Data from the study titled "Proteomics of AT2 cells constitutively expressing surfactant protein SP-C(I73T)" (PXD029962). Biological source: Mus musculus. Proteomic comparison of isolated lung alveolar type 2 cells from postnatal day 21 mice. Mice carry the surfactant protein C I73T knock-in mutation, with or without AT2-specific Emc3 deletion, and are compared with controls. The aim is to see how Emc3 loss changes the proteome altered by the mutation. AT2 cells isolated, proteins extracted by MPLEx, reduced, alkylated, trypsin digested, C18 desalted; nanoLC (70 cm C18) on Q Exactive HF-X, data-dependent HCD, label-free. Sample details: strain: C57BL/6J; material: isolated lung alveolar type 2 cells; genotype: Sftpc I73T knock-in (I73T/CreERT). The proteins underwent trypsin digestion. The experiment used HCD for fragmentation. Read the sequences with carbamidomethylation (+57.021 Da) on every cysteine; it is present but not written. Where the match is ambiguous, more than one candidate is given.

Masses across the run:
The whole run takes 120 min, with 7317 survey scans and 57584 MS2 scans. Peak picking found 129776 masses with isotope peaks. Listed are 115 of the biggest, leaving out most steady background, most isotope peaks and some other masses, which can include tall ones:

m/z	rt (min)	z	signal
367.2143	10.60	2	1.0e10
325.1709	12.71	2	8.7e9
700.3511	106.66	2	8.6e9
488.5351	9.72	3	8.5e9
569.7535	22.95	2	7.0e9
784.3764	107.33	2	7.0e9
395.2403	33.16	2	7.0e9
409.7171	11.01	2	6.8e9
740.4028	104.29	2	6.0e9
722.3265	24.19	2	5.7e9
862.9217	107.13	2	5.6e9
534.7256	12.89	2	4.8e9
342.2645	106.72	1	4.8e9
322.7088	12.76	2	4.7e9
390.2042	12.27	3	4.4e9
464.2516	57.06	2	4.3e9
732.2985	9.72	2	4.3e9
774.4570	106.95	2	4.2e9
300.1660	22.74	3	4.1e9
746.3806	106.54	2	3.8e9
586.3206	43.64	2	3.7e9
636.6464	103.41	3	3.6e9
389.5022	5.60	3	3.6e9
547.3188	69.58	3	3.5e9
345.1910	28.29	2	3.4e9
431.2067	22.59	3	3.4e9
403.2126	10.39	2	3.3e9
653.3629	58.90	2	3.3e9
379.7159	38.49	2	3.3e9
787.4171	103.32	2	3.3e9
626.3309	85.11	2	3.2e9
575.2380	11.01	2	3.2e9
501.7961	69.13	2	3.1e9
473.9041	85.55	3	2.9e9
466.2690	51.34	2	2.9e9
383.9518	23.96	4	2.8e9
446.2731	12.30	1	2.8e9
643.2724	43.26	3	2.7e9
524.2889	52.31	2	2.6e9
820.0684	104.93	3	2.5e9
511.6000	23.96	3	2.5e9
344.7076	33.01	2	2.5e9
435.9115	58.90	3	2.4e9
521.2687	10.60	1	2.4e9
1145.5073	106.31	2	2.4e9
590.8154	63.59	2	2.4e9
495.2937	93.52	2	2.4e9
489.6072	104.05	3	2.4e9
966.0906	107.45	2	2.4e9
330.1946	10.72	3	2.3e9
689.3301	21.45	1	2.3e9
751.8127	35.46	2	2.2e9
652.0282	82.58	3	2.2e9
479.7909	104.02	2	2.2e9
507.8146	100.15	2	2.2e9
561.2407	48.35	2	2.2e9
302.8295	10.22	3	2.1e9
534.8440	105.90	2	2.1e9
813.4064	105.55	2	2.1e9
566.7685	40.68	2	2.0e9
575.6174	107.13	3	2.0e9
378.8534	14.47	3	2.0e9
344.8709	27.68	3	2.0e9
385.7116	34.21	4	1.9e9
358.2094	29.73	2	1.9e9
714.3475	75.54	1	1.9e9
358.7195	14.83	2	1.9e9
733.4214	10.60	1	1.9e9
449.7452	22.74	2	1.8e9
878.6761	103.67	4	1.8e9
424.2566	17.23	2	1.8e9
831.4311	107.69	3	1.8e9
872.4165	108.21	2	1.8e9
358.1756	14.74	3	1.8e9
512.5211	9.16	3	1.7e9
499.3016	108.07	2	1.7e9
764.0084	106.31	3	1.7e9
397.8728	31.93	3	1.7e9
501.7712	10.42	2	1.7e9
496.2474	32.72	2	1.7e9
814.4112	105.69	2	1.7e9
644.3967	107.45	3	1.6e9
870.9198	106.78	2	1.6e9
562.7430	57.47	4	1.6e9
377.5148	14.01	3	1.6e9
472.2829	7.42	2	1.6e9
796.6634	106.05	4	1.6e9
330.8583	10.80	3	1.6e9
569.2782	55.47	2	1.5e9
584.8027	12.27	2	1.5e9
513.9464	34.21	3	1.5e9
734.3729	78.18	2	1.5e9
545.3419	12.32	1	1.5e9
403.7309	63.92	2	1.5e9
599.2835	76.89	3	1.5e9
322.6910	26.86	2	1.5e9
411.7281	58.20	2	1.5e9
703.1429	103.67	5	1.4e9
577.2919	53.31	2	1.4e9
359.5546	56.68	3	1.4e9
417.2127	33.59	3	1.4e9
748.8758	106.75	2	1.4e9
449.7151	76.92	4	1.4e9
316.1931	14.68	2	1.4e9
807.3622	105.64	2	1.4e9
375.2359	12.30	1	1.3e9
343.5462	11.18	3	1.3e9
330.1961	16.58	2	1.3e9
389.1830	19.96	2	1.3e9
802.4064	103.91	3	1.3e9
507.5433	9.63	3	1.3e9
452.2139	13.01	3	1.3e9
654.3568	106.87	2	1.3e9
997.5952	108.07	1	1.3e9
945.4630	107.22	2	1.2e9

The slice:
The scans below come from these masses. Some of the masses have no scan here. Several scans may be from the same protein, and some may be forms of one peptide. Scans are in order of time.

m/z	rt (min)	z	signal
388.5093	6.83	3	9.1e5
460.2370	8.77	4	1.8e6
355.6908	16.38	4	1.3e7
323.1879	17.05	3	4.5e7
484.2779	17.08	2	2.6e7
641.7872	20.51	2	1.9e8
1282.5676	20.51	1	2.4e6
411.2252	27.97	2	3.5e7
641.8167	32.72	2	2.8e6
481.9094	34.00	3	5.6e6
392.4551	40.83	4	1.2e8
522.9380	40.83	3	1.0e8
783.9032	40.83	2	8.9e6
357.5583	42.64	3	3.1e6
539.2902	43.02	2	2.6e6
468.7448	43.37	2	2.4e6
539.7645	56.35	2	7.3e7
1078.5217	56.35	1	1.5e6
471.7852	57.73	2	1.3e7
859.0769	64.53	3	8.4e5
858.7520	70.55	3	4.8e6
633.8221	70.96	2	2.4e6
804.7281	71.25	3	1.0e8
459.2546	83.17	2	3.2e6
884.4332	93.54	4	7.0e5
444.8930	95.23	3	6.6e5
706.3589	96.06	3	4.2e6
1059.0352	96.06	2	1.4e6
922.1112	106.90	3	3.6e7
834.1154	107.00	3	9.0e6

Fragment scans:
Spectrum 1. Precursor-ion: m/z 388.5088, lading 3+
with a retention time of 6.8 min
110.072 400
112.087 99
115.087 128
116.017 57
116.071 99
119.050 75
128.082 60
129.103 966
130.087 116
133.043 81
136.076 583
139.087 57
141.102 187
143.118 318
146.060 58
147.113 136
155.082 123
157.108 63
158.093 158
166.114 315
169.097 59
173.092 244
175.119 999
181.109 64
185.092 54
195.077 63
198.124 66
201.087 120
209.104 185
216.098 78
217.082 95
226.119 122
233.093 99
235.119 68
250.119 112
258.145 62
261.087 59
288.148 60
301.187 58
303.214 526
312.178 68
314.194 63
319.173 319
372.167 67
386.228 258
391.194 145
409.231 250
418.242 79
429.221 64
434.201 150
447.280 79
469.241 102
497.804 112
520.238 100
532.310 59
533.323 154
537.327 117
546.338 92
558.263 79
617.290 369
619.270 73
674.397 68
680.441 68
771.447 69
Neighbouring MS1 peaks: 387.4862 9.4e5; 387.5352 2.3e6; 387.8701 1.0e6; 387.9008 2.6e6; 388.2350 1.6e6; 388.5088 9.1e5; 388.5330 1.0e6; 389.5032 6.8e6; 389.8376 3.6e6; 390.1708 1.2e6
Annotation: y1 = 175.119 | y3 = 319.173 | y4 = 434.201 | b3 = 372.167 | y1-H2O = 157.108 | y1-NH3 = 158.093 | immonium H = 110.072 | immonium R-NH3 = 112.087 | immonium Y = 136.076
First choice: YAHAGETDGSR
Est. probability: 90%
Other possibilities: n/a

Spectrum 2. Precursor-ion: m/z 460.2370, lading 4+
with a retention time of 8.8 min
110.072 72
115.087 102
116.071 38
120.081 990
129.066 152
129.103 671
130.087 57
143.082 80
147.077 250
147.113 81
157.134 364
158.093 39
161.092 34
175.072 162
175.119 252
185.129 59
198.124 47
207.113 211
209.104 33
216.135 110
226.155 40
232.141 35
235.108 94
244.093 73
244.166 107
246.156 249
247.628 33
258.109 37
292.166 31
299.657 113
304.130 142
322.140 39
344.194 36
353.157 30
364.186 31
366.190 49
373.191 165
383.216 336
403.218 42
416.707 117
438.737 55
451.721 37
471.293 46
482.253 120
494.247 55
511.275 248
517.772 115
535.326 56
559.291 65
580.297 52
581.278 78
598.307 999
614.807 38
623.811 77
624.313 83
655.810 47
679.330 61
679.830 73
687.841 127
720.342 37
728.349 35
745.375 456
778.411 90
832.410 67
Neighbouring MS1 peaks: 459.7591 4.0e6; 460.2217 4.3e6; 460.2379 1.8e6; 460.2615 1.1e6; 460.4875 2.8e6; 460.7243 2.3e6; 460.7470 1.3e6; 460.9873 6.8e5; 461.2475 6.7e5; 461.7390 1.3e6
Annotation: y1 = 175.119 | y2 = 232.141 | y7++ = 403.218 | y8++ = 438.737 | y9++ = 482.253 | y10++ = 517.772 | y12++ = 655.810 | b2 = 185.129 | b16++ = 832.410 | y1-NH3 = 158.093 | y12-CH4SO++ = 623.811 | a2 = 157.134 | a3 = 244.166 | y12-CH4SO++ M+1 = 624.313
First choice: ALSKQEM[+15.9949]ASASSSQR[+28.0313]GR
Est. probability: 35%
Other possibilities: n/a

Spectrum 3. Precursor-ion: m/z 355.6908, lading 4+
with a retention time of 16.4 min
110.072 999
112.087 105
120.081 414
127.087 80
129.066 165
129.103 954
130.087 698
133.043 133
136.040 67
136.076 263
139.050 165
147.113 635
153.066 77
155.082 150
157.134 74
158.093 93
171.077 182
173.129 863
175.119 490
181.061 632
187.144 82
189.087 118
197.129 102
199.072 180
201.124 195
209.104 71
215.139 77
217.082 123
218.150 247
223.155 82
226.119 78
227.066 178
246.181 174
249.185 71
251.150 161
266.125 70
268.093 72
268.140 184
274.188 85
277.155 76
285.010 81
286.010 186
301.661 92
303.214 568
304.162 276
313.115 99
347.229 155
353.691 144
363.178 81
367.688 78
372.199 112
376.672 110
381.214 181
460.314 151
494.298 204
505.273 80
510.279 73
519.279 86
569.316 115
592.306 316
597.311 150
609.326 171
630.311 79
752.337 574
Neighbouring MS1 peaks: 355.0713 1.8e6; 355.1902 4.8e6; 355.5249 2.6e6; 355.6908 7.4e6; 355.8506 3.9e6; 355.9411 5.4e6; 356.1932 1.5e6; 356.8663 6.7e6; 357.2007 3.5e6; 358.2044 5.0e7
Annotation: y1 = 147.113 | y2 = 246.181 | y3 = 347.229 | y4 = 460.314 | b7 = 752.337 | b7++ = 376.672 | y1-H2O = 129.103 | y1-NH3 = 130.087 | b2-H2O = 227.066 | a2 = 217.082 | internal-PGA = 226.119 | internal-GAH = 266.125 | internal-DS[-18.0106]Q = 313.115 | internal-PGAH = 363.178 | immonium H = 110.072 | immonium R-NH3 = 112.087
First choice: EDS[-18.0106]QRPGAHLTVK
Est. probability: 35%
Other possibilities: ED[-18.0106]SQRPGAHLTVK (30%); E[-18.0106]DSQRPGAHLTVK (20%)

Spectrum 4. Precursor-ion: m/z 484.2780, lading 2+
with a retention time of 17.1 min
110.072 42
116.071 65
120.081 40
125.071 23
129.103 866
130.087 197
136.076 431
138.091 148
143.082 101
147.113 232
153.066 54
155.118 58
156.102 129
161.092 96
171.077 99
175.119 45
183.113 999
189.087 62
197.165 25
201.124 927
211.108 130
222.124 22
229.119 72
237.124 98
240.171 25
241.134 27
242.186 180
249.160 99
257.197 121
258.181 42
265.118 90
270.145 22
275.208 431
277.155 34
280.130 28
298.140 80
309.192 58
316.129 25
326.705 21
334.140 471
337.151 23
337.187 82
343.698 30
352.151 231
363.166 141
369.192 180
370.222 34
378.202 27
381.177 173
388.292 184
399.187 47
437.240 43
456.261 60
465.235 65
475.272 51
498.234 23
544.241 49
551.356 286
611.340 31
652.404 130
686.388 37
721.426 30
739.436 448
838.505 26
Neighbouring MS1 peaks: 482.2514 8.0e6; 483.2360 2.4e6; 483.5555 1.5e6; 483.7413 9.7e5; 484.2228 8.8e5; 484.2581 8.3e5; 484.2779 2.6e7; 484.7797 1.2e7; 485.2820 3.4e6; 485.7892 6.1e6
Annotation: y1 = 147.113 | y2 = 275.208 | y3 = 388.292 | y4 = 551.356 | y5 = 652.404 | y5++ = 326.705 | y6 = 739.436 | y6++ = 370.222 | y7 = 838.505 | b2 = 229.119 | y1-H2O = 129.103 | y1-NH3 = 130.087 | y2-H2O = 257.197 | y2-NH3 = 258.181 | y6-H2O = 721.426 | b2-H2O = 211.108 | b3-H2O = 298.140 | b4-H2O = 399.187 | a2 = 201.124 | p-H2O++ = 475.272 | internal-ST-CO = 161.092 | internal-ST-H2O = 171.077 | internal-ST = 189.087 | internal-TY-CO = 237.124 | internal-IK = 242.186 | internal-YI-CO = 249.160 | internal-TY = 265.118 | internal-YI = 277.155 | internal-STY-H2O = 334.140 | internal-STY = 352.151 | internal-TYI = 378.202 | internal-STYI = 465.235 | immonium Y = 136.076
First choice: EVSTYIKK
Est. probability: 99%
Other possibilities: n/a

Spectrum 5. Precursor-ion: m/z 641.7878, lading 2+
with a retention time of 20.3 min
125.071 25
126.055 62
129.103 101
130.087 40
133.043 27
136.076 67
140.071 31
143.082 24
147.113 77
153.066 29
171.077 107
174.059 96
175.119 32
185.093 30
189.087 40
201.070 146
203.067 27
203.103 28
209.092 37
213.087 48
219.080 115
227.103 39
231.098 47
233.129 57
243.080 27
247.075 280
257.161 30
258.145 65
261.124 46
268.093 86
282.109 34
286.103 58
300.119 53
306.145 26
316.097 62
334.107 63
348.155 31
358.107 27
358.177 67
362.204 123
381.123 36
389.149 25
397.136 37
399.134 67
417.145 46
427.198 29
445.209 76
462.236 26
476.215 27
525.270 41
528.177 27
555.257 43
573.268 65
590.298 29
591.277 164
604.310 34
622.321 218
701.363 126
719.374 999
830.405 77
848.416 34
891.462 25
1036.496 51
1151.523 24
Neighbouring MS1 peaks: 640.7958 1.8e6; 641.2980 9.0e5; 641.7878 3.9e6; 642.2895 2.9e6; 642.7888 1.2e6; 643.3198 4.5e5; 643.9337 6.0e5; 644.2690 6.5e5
Annotation: y1 = 147.113 | y3 = 362.204 | y4 = 525.270 | y5 = 622.321 | y6 = 719.374 | y7 = 848.416 | y9 = 1036.496 | y10 = 1151.523 | b2 = 247.075 | b3 = 334.107 | y1-H2O = 129.103 | y1-NH3 = 130.087 | y2-H2O = 257.161 | y2-NH3 = 258.145 | y5-H2O = 604.310 | y6-H2O = 701.363 | y7-H2O = 830.405 | b3-H2O = 316.097 | b4-H2O = 417.145 | a2 = 219.080 | internal-ST-H2O = 171.077 | internal-ST = 189.087 | internal-DS = 203.067 | internal-TE-CO = 203.103 | internal-EP-H2O = 209.092 | internal-TE-H2O = 213.087 | internal-EP = 227.103 | internal-TE = 231.098 | internal-PY-CO = 233.129 | internal-PY = 261.124 | internal-PYS = 348.155 | internal-PPY = 358.177 | internal-PPYS = 445.209 | internal-PYSQ = 476.215 | internal-PPYSQ = 573.268 | immonium Y = 136.076
First choice: MDSTEPPYSQK
Est. probability: 99%
Other possibilities: n/a

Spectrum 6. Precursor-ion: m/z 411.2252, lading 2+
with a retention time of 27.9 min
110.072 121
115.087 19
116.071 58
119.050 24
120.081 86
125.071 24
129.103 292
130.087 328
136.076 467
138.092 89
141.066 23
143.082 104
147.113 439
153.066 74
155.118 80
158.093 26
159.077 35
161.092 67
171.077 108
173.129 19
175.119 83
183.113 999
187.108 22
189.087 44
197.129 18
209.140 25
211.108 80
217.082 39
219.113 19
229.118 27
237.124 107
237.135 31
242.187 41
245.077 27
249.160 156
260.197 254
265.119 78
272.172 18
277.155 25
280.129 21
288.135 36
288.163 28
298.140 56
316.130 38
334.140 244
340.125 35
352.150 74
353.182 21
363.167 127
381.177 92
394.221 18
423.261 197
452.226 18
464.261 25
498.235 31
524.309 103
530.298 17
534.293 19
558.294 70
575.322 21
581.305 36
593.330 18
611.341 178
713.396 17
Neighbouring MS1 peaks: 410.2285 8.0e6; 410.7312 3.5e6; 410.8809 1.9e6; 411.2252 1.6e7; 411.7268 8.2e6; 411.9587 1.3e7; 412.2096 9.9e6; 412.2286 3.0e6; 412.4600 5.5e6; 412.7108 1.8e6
Annotation: y1 = 147.113 | y2 = 260.197 | y3 = 423.261 | y4 = 524.309 | y5 = 611.341 | b2 = 211.108 | b3 = 298.140 | y1-H2O = 129.103 | y1-NH3 = 130.087 | y2-H2O = 242.187 | y5-H2O = 593.330 | b3-H2O = 280.129 | b4-H2O = 381.177 | a2 = 183.113 | internal-ST-CO = 161.092 | internal-ST-H2O = 171.077 | internal-VS = 187.108 | internal-ST = 189.087 | internal-TY-CO = 237.124 | internal-YI-CO = 249.160 | internal-TY = 265.119 | internal-YI = 277.155 | internal-STY-H2O = 334.140 | internal-STY = 352.150 | immonium Y = 136.076
First choice: E[-18.0106]VSTYIK
Est. probability: 45%
Other possibilities: EVS[-18.0106]TYIK (40%)

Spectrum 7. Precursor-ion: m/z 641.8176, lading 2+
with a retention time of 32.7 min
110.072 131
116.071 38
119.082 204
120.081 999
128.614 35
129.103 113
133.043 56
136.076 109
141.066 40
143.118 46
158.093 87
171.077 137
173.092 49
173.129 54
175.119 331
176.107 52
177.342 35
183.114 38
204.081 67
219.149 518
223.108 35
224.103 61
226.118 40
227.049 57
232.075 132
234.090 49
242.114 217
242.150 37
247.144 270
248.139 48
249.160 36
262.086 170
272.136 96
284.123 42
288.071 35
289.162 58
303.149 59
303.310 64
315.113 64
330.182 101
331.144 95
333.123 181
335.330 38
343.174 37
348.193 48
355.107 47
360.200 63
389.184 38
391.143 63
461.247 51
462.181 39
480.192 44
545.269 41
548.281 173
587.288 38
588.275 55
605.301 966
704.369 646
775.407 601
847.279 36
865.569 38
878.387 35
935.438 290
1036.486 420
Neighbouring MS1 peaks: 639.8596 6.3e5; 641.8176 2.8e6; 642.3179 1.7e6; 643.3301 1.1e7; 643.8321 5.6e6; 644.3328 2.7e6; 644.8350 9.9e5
Annotation: y1 = 175.119 | y2 = 289.162 | y3 = 360.200 | y4 = 461.247 | y5 = 548.281 | y6 = 605.301 | y7 = 704.369 | y8 = 775.407 | y9 = 935.438 | y10 = 1036.486 | b2 = 247.144 | b3 = 348.193 | y1-NH3 = 158.093 | y2-NH3 = 272.136 | y3-NH3 = 343.174 | y6-H2O = 587.288 | y6-NH3 = 588.275 | b3-H2O = 330.182 | a2 = 219.149 | internal-TA = 173.092 | internal-CA-CO = 204.081 | internal-CA = 232.075 | internal-TC-CO = 234.090 | internal-TC = 262.086 | internal-TCA-H2O = 315.113 | internal-CAV = 331.144 | internal-TCA = 333.123 | internal-FTCA = 480.192 | immonium F = 120.081 | immonium C(cam) = 133.043
First choice: VFTCAVGSTANR
Est. probability: 99%
Other possibilities: n/a

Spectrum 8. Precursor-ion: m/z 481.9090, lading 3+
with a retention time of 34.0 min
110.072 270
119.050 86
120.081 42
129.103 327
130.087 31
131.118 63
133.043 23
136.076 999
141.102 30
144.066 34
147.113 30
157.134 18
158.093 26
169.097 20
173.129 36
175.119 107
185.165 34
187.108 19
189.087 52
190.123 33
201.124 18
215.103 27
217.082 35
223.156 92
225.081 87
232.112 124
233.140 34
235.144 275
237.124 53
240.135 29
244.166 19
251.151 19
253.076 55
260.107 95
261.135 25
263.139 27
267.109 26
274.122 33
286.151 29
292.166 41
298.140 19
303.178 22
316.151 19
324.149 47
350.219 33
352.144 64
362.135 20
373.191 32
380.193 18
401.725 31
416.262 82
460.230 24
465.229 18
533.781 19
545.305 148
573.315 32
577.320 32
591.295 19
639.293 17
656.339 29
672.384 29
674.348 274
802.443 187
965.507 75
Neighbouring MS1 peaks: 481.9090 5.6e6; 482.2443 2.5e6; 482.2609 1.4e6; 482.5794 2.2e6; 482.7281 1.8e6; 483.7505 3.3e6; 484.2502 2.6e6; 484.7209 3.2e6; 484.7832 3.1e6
Annotation: y1 = 175.119 | y2 = 303.178 | y3 = 416.262 | y4 = 545.305 | y5 = 674.348 | y6 = 802.443 | y6++ = 401.725 | y7 = 965.507 | y8++ = 533.781 | y9++ = 591.295 | b2 = 263.139 | y1-NH3 = 158.093 | y2-NH3 = 286.151 | y5-H2O = 656.339 | a2 = 235.144 | internal-VD-CO = 187.108 | internal-DT-CO = 189.087 | internal-VD = 215.103 | internal-DT = 217.082 | internal-YK = 292.166 | internal-VDT-H2O = 298.140 | internal-VDT = 316.151 | immonium Y = 136.076
First choice: YVDTYKEELQR
Est. probability: 99%
Other possibilities: n/a

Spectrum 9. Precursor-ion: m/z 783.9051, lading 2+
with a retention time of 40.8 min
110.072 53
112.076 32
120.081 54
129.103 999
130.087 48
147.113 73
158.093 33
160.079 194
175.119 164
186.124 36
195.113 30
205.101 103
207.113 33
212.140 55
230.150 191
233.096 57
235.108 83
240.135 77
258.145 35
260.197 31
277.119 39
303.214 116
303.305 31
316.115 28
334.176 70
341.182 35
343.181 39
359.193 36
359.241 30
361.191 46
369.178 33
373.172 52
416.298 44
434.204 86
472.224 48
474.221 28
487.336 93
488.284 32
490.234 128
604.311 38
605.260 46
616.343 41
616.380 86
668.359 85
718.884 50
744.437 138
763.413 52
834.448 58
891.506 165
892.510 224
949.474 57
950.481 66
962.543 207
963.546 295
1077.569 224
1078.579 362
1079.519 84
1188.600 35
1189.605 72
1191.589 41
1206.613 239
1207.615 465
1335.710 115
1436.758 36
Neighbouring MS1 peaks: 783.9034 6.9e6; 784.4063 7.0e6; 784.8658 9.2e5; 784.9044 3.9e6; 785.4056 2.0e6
Annotation: y1 = 147.113 | y2 = 303.214 | y3 = 416.298 | y4 = 487.336 | y5 = 616.380 | y6 = 744.437 | y7 = 891.506 | y8 = 962.543 | y9 = 1077.569 | y10 = 1206.613 | b2 = 233.096 | b3 = 361.191 | b4 = 490.234 | b5 = 605.260 | y1-H2O = 129.103 | y1-NH3 = 130.087 | y10-H2O = 1188.600 | b3-H2O = 343.181 | b4-H2O = 472.224 | a2 = 205.101 | internal-EDA = 316.115 | internal-TKE-H2O = 341.182 | internal-TKE = 359.193 | internal-KED = 373.172 | internal-TKED = 474.221 | immonium F = 120.081
First choice: MTKEDAFQEAIRK
Est. probability: 99%
Other possibilities: n/a

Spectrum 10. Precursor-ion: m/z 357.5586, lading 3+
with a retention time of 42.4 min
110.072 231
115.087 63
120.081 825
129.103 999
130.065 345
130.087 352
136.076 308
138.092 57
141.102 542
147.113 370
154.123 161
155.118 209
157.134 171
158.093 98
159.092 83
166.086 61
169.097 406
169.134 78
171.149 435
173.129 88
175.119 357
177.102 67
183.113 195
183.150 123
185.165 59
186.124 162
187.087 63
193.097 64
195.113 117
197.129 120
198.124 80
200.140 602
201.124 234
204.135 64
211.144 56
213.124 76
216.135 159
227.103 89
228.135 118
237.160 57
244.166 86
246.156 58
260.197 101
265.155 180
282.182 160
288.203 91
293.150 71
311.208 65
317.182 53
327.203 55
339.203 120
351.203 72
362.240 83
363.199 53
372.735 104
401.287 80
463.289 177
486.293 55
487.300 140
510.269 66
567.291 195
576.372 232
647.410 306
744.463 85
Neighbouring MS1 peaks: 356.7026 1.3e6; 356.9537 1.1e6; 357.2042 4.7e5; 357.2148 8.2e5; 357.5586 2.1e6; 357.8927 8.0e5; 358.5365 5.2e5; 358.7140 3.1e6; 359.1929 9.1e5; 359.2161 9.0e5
Annotation: y1 = 147.113 | y3 = 362.240 | y4 = 463.289 | y5 = 576.372 | y6 = 647.410 | y7 = 744.463 | y7++ = 372.735 | b2 = 228.135 | b3 = 327.203 | y1-H2O = 129.103 | y1-NH3 = 130.087 | a2 = 200.140 | internal-PAL = 282.182 | internal-TSK = 317.182
First choice: NIVPALTSKK
Est. probability: 99%
Other possibilities: n/a

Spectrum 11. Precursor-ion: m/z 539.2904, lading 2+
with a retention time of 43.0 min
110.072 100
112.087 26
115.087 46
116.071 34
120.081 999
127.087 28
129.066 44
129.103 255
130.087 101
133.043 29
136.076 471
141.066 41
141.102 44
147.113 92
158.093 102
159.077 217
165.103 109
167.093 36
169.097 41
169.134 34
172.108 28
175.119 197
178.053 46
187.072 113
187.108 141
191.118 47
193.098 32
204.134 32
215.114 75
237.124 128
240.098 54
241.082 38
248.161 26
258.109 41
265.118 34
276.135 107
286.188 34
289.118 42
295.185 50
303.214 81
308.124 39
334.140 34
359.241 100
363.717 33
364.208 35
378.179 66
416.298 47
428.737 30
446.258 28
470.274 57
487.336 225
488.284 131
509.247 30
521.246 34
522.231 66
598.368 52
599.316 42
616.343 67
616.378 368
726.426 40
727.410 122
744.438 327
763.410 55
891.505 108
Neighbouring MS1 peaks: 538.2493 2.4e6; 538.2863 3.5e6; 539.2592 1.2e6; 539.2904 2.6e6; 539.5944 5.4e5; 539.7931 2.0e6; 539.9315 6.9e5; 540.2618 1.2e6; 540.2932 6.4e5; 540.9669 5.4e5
Compared with scan 9, this peptide measures about 489.23 Da lighter. The peaks in common include scan 9's y1, y2, y3, y4, y5, y6 and y7.
Annotation: y1 = 147.113 | y2 = 303.214 | y3 = 416.298 | y4 = 487.336 | y5 = 616.378 | y6 = 744.438 | y7 = 891.505 | y7++ = 446.258 | b2 = 187.072 | b3 = 334.140 | y1-H2O = 129.103 | y1-NH3 = 130.087 | y2-NH3 = 286.188 | y5-H2O = 598.368 | y6-H2O = 726.426 | y6-NH3 = 727.410 | y6-H2O++ = 363.717 | y6-NH3++ = 364.208 | a2 = 159.077 | internal-QE-H2O = 240.098 | internal-QE = 258.109 | internal-FQ = 276.135 | internal-EAIR = 470.274 | immonium R-NH3 = 112.087 | immonium F = 120.081
First choice: DAFQEAIRK
Est. probability: 99%
Other possibilities: n/a

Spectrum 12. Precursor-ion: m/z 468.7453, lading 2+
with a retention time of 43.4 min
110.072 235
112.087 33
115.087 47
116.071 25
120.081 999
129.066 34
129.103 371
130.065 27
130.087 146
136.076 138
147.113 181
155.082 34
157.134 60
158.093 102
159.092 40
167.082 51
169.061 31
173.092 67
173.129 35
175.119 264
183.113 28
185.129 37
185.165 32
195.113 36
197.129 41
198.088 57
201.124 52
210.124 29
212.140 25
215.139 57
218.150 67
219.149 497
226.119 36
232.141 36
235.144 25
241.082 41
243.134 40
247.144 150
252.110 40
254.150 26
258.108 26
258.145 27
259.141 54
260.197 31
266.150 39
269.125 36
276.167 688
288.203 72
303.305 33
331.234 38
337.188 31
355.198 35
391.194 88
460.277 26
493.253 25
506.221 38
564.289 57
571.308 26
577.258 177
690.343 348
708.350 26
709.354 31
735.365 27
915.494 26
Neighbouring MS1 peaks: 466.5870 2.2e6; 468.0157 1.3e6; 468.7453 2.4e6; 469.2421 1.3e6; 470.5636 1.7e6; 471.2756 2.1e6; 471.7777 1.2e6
Annotation: y1 = 175.119 | y2 = 276.167 | y3 = 391.194 | y4 = 506.221 | y5 = 577.258 | y6 = 690.343 | b2 = 247.144 | y1-NH3 = 158.093 | y2-NH3 = 259.141 | a2 = 219.149 | internal-IA-CO = 157.134 | internal-IA = 185.129 | immonium R-NH3 = 112.087 | immonium F = 120.081
First choice: FVIADDTR
Est. probability: 99%
Other possibilities: n/a

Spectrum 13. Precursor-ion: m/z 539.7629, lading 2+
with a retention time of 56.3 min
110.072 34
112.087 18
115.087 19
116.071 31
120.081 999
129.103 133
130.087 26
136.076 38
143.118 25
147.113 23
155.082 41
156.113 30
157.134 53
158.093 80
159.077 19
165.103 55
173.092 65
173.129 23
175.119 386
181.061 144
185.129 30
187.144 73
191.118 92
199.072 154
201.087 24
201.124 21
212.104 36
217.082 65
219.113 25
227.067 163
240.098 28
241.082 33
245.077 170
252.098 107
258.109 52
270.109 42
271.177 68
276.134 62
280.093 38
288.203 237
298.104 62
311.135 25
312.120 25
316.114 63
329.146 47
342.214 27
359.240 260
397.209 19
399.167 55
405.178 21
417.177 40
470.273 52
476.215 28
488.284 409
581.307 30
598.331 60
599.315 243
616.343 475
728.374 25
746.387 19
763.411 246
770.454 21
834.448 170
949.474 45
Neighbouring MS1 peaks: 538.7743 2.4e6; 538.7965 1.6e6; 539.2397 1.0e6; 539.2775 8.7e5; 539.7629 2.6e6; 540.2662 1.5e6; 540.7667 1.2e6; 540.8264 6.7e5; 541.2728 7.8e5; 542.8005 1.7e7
Annotation: y1 = 175.119 | y2 = 288.203 | y3 = 359.240 | y4 = 488.284 | y5 = 616.343 | y6 = 763.411 | y7 = 834.448 | y8 = 949.474 | b2 = 245.077 | b3 = 316.114 | y1-NH3 = 158.093 | y2-NH3 = 271.177 | y3-NH3 = 342.214 | y4-H2O = 470.273 | y5-H2O = 598.331 | y5-NH3 = 599.315 | y6-NH3 = 746.387 | b2-H2O = 227.067 | b3-H2O = 298.104 | a2 = 217.082 | internal-AI-CO = 157.134 | internal-EA-CO = 173.092 | internal-AI = 185.129 | internal-AF-CO = 191.118 | internal-EA = 201.087 | internal-AF = 219.113 | internal-QE-H2O = 240.098 | internal-QE = 258.109 | internal-FQ = 276.134 | internal-QEA-H2O = 311.135 | internal-QEA = 329.146 | internal-FQE = 405.178 | internal-AFQE = 476.215 | immonium R-NH3 = 112.087 | immonium F = 120.081
First choice: EDAFQEAIR
Est. probability: 99%
Other possibilities: n/a

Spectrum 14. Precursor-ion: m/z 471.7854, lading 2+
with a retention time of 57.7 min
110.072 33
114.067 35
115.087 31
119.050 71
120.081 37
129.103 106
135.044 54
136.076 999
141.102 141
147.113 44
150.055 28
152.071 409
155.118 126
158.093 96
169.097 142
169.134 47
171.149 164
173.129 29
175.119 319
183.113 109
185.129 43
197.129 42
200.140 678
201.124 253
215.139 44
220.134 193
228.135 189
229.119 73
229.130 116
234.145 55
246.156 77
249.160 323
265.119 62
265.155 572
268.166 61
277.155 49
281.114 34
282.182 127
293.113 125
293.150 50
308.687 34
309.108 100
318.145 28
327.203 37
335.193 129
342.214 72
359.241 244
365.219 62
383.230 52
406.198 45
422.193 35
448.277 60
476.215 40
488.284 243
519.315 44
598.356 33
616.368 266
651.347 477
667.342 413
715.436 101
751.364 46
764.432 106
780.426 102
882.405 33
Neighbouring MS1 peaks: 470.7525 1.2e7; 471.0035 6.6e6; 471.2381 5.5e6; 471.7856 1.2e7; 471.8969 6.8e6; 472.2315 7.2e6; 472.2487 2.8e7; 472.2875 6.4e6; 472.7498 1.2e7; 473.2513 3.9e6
Against scan 10, this peptide measures about 128.10 Da lighter. Recurring here: that scan's b2, b3 and y1. Moved by the same mass: that scan's y3 to 234.145 (y2 here), y4 to 335.193 (y3 here), y5 to 448.277 (y4 here), y6 to 519.315 (y5 here), y7 to 616.368 (y6 here).
Annotation: y1 = 147.113 | y2 = 234.145 | y3 = 335.193 | y4 = 448.277 | y5 = 519.315 | y6 = 616.368 | y6++ = 308.687 | y7 = 715.436 | b2 = 228.135 | b3 = 327.203 | y1-H2O = 129.103 | y6-H2O = 598.356 | a2 = 200.140
First choice: NIVPALTSK
Est. probability: 99%
Other possibilities: n/a

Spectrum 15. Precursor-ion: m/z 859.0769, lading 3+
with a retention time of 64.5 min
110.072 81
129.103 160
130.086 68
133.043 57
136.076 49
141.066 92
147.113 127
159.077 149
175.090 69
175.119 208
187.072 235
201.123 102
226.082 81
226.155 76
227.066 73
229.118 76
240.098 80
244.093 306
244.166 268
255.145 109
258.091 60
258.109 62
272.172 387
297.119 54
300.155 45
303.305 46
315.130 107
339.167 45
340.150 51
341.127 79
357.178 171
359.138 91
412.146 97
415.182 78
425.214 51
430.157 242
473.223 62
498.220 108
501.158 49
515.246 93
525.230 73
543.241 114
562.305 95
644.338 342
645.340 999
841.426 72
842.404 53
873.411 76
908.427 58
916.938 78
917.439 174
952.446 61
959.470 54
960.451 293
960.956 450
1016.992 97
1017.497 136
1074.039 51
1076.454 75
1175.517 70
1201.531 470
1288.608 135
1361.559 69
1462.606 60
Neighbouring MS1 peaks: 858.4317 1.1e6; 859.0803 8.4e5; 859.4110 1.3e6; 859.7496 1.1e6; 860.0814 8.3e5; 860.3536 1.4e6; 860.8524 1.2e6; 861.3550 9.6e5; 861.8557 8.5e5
Annotation: y1 = 175.119 | y5 = 562.305 | y16++ = 916.938 | y17++ = 960.451 | y18++ = 1016.992 | b2 = 187.072 | b3 = 315.130 | b4 = 430.157 | b5 = 543.241 | y9-NH3 = 1076.454 | y10-NH3 = 1175.517 | y11-NH3 = 1288.608 | y16-NH3++ = 908.427 | b3-H2O = 297.119 | b4-H2O = 412.146 | b5-H2O = 525.230 | a2 = 159.077 | a5 = 515.246 | internal-QDL = 357.178 | immonium C(cam) = 133.043 | y17++ M+1 = 960.956 | y18++ M+1 = 1017.497
First choice: GEQDLISN[+0.9840]GQQVLVCNQEGSSRR
Est. probability: 75%
Other possibilities: GEQDLISNGQ[+0.9840]QVLVCNQEGSSRR (5%); GEQDLISNGQQ[+0.9840]VLVCNQEGSSRR (5%)

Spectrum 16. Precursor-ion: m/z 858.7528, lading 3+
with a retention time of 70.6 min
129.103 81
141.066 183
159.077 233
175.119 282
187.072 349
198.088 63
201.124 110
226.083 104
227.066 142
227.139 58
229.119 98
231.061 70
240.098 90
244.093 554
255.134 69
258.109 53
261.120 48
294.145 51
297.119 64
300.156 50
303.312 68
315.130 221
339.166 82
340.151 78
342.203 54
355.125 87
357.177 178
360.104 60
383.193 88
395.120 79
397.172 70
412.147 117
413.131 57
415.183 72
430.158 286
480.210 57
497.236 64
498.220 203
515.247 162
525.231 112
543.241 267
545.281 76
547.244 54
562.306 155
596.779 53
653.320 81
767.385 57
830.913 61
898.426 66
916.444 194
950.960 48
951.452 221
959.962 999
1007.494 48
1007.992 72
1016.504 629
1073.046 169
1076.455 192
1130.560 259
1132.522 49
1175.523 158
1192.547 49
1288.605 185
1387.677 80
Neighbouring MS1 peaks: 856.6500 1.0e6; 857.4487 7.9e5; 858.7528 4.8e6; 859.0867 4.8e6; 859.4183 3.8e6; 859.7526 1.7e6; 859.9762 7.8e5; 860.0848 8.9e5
Annotation: y1 = 175.119 | y5 = 562.306 | y9++ = 547.244 | y10 = 1192.547 | y10++ = 596.779 | y11++ = 653.320 | y14++ = 830.913 | y16++ = 916.444 | y17++ = 959.962 | y18++ = 1016.504 | y19++ = 1073.046 | y20++ = 1130.560 | b2 = 187.072 | b3 = 315.130 | b4 = 430.158 | b5 = 543.241 | y5-NH3 = 545.281 | y9-NH3 = 1076.455 | y10-NH3 = 1175.523 | y11-NH3 = 1288.605 | y12-NH3 = 1387.677 | y17-H2O++ = 950.960 | y17-NH3++ = 951.452 | y18-H2O++ = 1007.494 | y18-NH3++ = 1007.992 | b3-H2O = 297.119 | b4-H2O = 412.147 | b4-NH3 = 413.131 | b5-H2O = 525.231 | a2 = 159.077 | a5 = 515.247 | internal-IS = 201.124 | internal-DL = 229.119 | internal-EQ-H2O = 240.098 | internal-QD = 244.093 | internal-EQ = 258.109 | internal-DLI = 342.203 | internal-QDL = 357.177
First choice: GEQDLISNGQQVLVCNQEGSSRR
Est. probability: 99%
Other possibilities: n/a

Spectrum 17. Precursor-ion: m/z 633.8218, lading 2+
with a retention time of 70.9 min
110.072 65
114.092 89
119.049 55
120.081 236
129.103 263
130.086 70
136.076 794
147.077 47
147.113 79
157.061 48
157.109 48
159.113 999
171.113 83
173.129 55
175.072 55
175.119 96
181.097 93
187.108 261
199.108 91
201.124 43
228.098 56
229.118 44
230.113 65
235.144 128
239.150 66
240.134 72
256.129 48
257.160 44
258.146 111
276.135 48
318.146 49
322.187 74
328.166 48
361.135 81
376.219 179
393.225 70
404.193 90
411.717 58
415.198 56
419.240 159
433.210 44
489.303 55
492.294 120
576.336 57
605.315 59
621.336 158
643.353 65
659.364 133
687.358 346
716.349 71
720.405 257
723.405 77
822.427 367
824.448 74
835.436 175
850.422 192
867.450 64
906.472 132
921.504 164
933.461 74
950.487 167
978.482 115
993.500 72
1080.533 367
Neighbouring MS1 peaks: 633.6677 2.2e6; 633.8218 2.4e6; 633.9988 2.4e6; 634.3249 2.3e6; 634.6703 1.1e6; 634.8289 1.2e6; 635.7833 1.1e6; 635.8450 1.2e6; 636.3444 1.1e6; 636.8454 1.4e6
Annotation: y2 = 322.187 | y3 = 393.225 | y4 = 492.294 | y5 = 621.336 | y6 = 720.405 | y7 = 835.436 | y8 = 906.472 | y9 = 993.500 | y10 = 1080.533 | b2 = 187.108 | b3-H2O = 256.129 | a2 = 159.113 | internal-SSAD = 361.135 | immonium F = 120.081
First choice: SVSSADVEVARF
Est. probability: 99%
Other possibilities: n/a
Further peaks fit a co-eluting peptide: YVRPGGGYQPTFSLTQK [z=3] - y1 = 147.113 | y3 = 376.219 | b3 = 419.240 | y4 = 489.303 | y5 = 576.336 | b7 = 687.358 | y6 = 723.405 | y7 = 824.448 | b8 = 850.422 | y8 = 921.504 | b9 = 978.482

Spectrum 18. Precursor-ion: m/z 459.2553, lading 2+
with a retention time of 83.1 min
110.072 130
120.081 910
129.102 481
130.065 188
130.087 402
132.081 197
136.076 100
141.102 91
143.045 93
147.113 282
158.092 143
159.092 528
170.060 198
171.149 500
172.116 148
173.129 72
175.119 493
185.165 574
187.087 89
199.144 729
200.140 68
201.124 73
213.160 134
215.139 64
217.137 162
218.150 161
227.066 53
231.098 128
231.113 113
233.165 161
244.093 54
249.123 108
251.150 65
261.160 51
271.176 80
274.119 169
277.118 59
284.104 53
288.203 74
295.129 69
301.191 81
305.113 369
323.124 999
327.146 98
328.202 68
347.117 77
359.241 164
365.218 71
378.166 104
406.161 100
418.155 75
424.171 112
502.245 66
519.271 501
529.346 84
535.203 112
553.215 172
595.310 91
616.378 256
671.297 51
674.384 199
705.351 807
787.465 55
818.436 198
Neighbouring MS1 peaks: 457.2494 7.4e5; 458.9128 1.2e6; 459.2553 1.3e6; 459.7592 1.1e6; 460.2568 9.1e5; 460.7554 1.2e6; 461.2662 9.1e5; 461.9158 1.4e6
Annotation: y1 = 175.119 | y2 = 288.203 | y3 = 359.241 | y4 = 519.271 | y5 = 705.351 | y6 = 818.436 | b2 = 213.160 | y1-NH3 = 158.092 | y2-NH3 = 271.176 | y4-NH3 = 502.245 | a2 = 185.165 | internal-WCA = 418.155 | immonium W = 159.092
First choice: VLWCALR
Est. probability: 99%
Other possibilities: n/a

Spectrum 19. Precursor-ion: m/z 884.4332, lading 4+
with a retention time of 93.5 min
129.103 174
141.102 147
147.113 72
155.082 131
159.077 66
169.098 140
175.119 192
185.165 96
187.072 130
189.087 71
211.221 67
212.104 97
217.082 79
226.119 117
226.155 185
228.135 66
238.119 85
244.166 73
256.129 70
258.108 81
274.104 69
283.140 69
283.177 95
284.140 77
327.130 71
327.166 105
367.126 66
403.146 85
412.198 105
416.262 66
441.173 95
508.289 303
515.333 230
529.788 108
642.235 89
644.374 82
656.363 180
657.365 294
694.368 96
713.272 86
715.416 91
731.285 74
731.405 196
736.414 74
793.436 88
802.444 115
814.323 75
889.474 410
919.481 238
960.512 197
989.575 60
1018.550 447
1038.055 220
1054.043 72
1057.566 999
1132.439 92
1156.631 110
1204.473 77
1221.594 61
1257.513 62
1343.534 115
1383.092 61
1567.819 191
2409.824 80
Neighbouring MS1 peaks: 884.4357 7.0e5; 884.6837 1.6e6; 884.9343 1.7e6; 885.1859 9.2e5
Annotation: y1 = 175.119 | y3 = 416.262 | y4 = 515.333 | y5 = 644.374 | y6 = 731.405 | y7 = 802.444 | y8 = 889.474 | y9 = 960.512 | y10 = 1057.566 | y11 = 1156.631 | y14 = 1567.819 | y20++ = 1038.055 | b2 = 217.082 | b3 = 274.104 | b4 = 403.146 | b8 = 731.285 | b13 = 1132.439 | b7-H2O = 642.235 | b8-H2O = 713.272 | b9-H2O = 814.323 | b16-H2O = 1343.534 | a2 = 189.087 | internal-PA-CO = 141.102 | internal-PG = 155.082 | internal-AS = 159.077 | internal-PA = 169.098 | internal-EG = 187.072 | internal-PGA = 226.119 | internal-PK = 226.155 | internal-QV = 228.135 | internal-PAS-H2O = 238.119 | internal-PAS = 256.129 | internal-GEA = 258.108 | internal-PGAG = 283.140 | internal-GPK = 283.177 | internal-PW = 284.140 | internal-PASA = 327.166 | internal-PWQ = 412.198 | internal-PGAGPK = 508.289 | internal-PKPWQV = 736.414
First choice: SEGEGEAATADGGAASVPGAGPKPWQVPASASEVQIR
Est. probability: 90%
Other possibilities: n/a

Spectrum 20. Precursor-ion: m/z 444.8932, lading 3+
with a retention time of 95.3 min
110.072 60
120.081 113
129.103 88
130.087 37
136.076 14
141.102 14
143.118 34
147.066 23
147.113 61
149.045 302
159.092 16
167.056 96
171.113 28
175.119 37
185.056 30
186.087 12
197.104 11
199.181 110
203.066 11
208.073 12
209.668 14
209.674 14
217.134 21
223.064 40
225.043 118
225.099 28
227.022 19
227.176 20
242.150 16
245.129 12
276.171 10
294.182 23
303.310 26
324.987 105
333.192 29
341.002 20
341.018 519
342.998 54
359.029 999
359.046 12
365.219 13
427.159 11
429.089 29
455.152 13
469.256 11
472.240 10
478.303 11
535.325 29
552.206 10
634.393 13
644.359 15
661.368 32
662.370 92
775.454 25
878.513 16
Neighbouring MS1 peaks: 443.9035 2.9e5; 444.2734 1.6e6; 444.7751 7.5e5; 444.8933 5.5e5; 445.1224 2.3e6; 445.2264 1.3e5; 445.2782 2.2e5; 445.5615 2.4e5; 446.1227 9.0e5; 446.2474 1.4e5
Annotation: y1 = 147.113 | y2 = 294.182 | y3 = 365.219 | y4 = 478.303 | y5 = 535.325 | y6 = 634.393 | y8 = 878.513 | b4 = 455.152 | b5 = 552.206 | y1-H2O = 129.103 | y1-NH3 = 130.087 | y2-H2O = 276.171 | a2 = 203.066 | a4 = 427.159 | immonium H = 110.072 | immonium F = 120.081
First choice: DDSHPFVGLAFK
Est. probability: 90%
Other possibilities: n/a

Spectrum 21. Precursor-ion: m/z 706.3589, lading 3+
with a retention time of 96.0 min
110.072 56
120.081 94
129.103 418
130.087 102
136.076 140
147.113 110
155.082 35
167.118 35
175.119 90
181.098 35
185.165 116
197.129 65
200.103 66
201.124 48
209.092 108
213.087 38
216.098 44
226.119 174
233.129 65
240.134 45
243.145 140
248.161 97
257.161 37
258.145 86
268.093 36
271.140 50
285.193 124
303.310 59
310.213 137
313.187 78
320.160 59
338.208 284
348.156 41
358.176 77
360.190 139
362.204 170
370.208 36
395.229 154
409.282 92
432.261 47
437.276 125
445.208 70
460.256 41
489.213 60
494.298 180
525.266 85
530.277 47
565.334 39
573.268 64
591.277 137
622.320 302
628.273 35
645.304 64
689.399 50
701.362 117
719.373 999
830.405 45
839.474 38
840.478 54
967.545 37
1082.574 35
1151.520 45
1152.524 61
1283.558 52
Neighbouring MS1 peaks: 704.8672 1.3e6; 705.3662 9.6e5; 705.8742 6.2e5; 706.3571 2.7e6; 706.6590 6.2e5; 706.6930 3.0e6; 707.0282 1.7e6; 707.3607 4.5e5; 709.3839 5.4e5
Relative to scan 5, the neutral mass is about 834.49 Da heavier. Recurring here: that scan's y1, y3, y4, y5, y6 and y10.
Annotation: y1 = 147.113 | y3 = 362.204 | y4 = 525.266 | y5 = 622.320 | y6 = 719.373 | y6++ = 360.190 | y10 = 1151.520 | b3 = 338.208 | b4 = 437.276 | b5 = 494.298 | y1-H2O = 129.103 | y1-NH3 = 130.087 | y2-H2O = 257.161 | y2-NH3 = 258.145 | y6-H2O = 701.362 | y7-H2O = 830.405 | b7-H2O = 689.399 | a2 = 197.129 | a3 = 310.213 | a4 = 409.282 | internal-SQ = 216.098 | internal-NK = 243.145 | internal-GVN = 271.140 | internal-PYS = 348.156 | internal-PPY = 358.176 | internal-VGVN = 370.208 | internal-PPYS = 445.208 | internal-NKMD = 489.213 | internal-PPYSQ = 573.268 | immonium Y = 136.076 | y10 M+1 = 1152.524
First choice: [-17.0265]-QLIVGVNKMDSTEPPYSQK
Est. probability: 99%
Other possibilities: n/a

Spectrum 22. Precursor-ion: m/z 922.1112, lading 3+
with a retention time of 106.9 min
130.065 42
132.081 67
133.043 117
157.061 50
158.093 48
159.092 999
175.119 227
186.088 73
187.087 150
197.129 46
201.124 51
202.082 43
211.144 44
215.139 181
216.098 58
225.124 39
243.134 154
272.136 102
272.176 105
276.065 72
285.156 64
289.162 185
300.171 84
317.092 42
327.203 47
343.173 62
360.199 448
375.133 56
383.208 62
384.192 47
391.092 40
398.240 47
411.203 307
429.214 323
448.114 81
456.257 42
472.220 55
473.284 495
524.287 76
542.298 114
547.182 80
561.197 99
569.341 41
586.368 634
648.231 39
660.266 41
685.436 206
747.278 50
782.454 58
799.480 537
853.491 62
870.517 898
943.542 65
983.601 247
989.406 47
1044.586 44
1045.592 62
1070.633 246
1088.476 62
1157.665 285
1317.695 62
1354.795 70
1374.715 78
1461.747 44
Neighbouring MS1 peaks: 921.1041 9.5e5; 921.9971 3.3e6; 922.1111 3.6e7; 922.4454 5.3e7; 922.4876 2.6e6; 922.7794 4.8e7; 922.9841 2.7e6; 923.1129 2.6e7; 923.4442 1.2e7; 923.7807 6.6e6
Annotation: y1 = 175.119 | y2 = 289.162 | y3 = 360.199 | y4 = 473.284 | y5 = 586.368 | y6 = 685.436 | y7 = 799.480 | y8 = 870.517 | y9 = 983.601 | y10 = 1070.633 | y11 = 1157.665 | y12 = 1317.695 | y13 = 1374.715 | y14 = 1461.747 | b2 = 243.134 | b3 = 429.214 | b4 = 542.298 | b8 = 989.406 | b9 = 1088.476 | y1-NH3 = 158.093 | y2-NH3 = 272.136 | y3-NH3 = 343.173 | y4-NH3 = 456.257 | y5-NH3 = 569.341 | y7-NH3 = 782.454 | y8-NH3 = 853.491 | b2-H2O = 225.124 | b3-H2O = 411.203 | b4-H2O = 524.287 | a2 = 215.139 | internal-AN = 186.088 | internal-VT = 201.124 | internal-NS = 202.082 | internal-TN = 216.098 | internal-LW-CO = 272.176 | internal-DC = 276.065 | internal-ANV = 285.156 | internal-LW = 300.171 | internal-NVL = 327.203 | internal-CDV = 375.133 | internal-DCD = 391.092 | internal-LANV = 398.240 | internal-GDCD = 448.114 | internal-WLGD = 472.220 | immonium C(cam) = 133.043 | immonium W = 159.092
First choice: ELWLGDCDVTNSGCSSLANVLLANR
Est. probability: 99%
Other possibilities: n/a

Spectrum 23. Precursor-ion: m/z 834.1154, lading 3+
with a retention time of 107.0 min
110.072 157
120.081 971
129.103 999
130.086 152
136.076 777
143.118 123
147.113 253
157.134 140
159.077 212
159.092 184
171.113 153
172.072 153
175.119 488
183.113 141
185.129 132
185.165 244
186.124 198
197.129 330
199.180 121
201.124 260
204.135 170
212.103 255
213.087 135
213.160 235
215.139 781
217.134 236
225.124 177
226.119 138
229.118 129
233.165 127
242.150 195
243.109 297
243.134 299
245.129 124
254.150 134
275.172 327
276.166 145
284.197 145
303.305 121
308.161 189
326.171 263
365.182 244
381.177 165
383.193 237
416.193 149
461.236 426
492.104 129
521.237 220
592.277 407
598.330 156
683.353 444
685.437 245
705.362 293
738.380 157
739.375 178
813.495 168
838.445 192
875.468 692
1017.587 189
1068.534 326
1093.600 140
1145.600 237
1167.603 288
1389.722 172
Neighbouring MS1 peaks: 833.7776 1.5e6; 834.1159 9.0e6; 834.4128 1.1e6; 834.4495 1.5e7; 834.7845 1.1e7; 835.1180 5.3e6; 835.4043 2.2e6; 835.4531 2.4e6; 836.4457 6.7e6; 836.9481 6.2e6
Annotation: y1 = 147.113 | y2 = 204.135 | y3 = 275.172 | y5 = 461.236 | y6 = 592.277 | y7 = 705.362 | y9 = 875.468 | y12 = 1145.600 | y14 = 1389.722 | b2 = 243.134 | y1-H2O = 129.103 | y1-NH3 = 130.086 | y2-H2O = 186.124 | b2-H2O = 225.124 | b3-H2O = 326.171 | b4-H2O = 383.193 | b8-H2O = 738.380 | b11-H2O = 1093.600 | a2 = 215.139 | internal-GNA = 243.109 | internal-GLL = 284.197 | internal-NPFG = 416.193 | immonium F = 120.081
First choice: ELTGLGNALKNPFGNVGLLMGEAGK
Est. probability: 90%
Other possibilities: n/a

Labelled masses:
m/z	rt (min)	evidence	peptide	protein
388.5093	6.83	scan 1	YAHAGETDGSR	Parp4
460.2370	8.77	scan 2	ALSKQEM[+15.9949]ASASSSQR[+28.0313]GR (only a guess)	Hnrnpa1, if the peptide is right
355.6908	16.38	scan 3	EDS[-18.0106]QRPGAHLTVK (site uncertain)	Hnrnpa1
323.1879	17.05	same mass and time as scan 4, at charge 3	EVSTYIKK	Eef1a1
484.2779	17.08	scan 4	EVSTYIKK	Eef1a1
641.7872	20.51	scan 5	MDSTEPPYSQK	Eef1a1
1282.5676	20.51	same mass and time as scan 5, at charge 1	MDSTEPPYSQK	Eef1a1
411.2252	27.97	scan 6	E[-18.0106]VSTYIK (site uncertain)	Eef1a1
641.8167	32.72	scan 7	VFTCAVGSTANR	Parp4
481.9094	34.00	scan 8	YVDTYKEELQR	Tor3a
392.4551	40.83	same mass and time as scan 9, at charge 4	MTKEDAFQEAIRK	Sftpb
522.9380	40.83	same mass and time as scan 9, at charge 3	MTKEDAFQEAIRK	Sftpb
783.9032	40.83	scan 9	MTKEDAFQEAIRK	Sftpb
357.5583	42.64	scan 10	NIVPALTSKK	Naxd
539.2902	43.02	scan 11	DAFQEAIRK	Sftpb
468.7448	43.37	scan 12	FVIADDTR	Ifih1
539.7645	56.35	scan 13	EDAFQEAIR	Sftpb
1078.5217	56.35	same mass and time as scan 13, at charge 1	EDAFQEAIR	Sftpb
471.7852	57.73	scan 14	NIVPALTSK	Naxd
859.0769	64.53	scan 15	GEQDLISN[+0.9840]GQQVLVCNQEGSSRR (site uncertain)	Naxd
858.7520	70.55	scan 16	GEQDLISNGQQVLVCNQEGSSRR	Naxd
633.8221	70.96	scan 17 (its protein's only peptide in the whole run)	SVSSADVEVARF	Baiap2 (rests on one peptide)
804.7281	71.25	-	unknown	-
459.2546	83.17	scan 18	VLWCALR	Alg11
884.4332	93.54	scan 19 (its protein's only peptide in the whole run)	SEGEGEAATADGGAASVPGAGPKPWQVPASASEVQIR	Babam1 (rests on one peptide)
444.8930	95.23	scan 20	DDSHPFVGLAFK	Gfm1
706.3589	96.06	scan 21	[-17.0265]-QLIVGVNKMDSTEPPYSQK	Eef1a1
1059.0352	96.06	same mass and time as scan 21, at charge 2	[-17.0265]-QLIVGVNKMDSTEPPYSQK	Eef1a1
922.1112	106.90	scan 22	ELWLGDCDVTNSGCSSLANVLLANR	Rnh1
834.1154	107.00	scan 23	ELTGLGNALKNPFGNVGLLMGEAGK	Acadvl

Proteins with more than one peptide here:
- Scans 1 and 7: 2 peptides of Protein mono-ADP-ribosyltransferase PARP4 (Parp4, E9PYK3). These scans cover residues 481-491 and 992-1003 of its 1969 residues.
- Scans 4, 5, 6 and 21: 4 peptides of Elongation factor 1-alpha 1 (Eef1a1, P10126). These scans cover residues 147-165 and 173-180 of its 462 residues.
- Scans 9, 11 and 13: 3 peptides of Pulmonary surfactant-associated protein B (Sftpb, P50405). These scans cover residues 81-93 of its 377 residues.
- Scans 10, 14, 15 and 16: 3 peptides of ATP-dependent (S)-NAD(P)H-hydrate dehydratase (Naxd, Q9CZ42). These scans cover residues 55-64 and 243-265 of its 343 residues.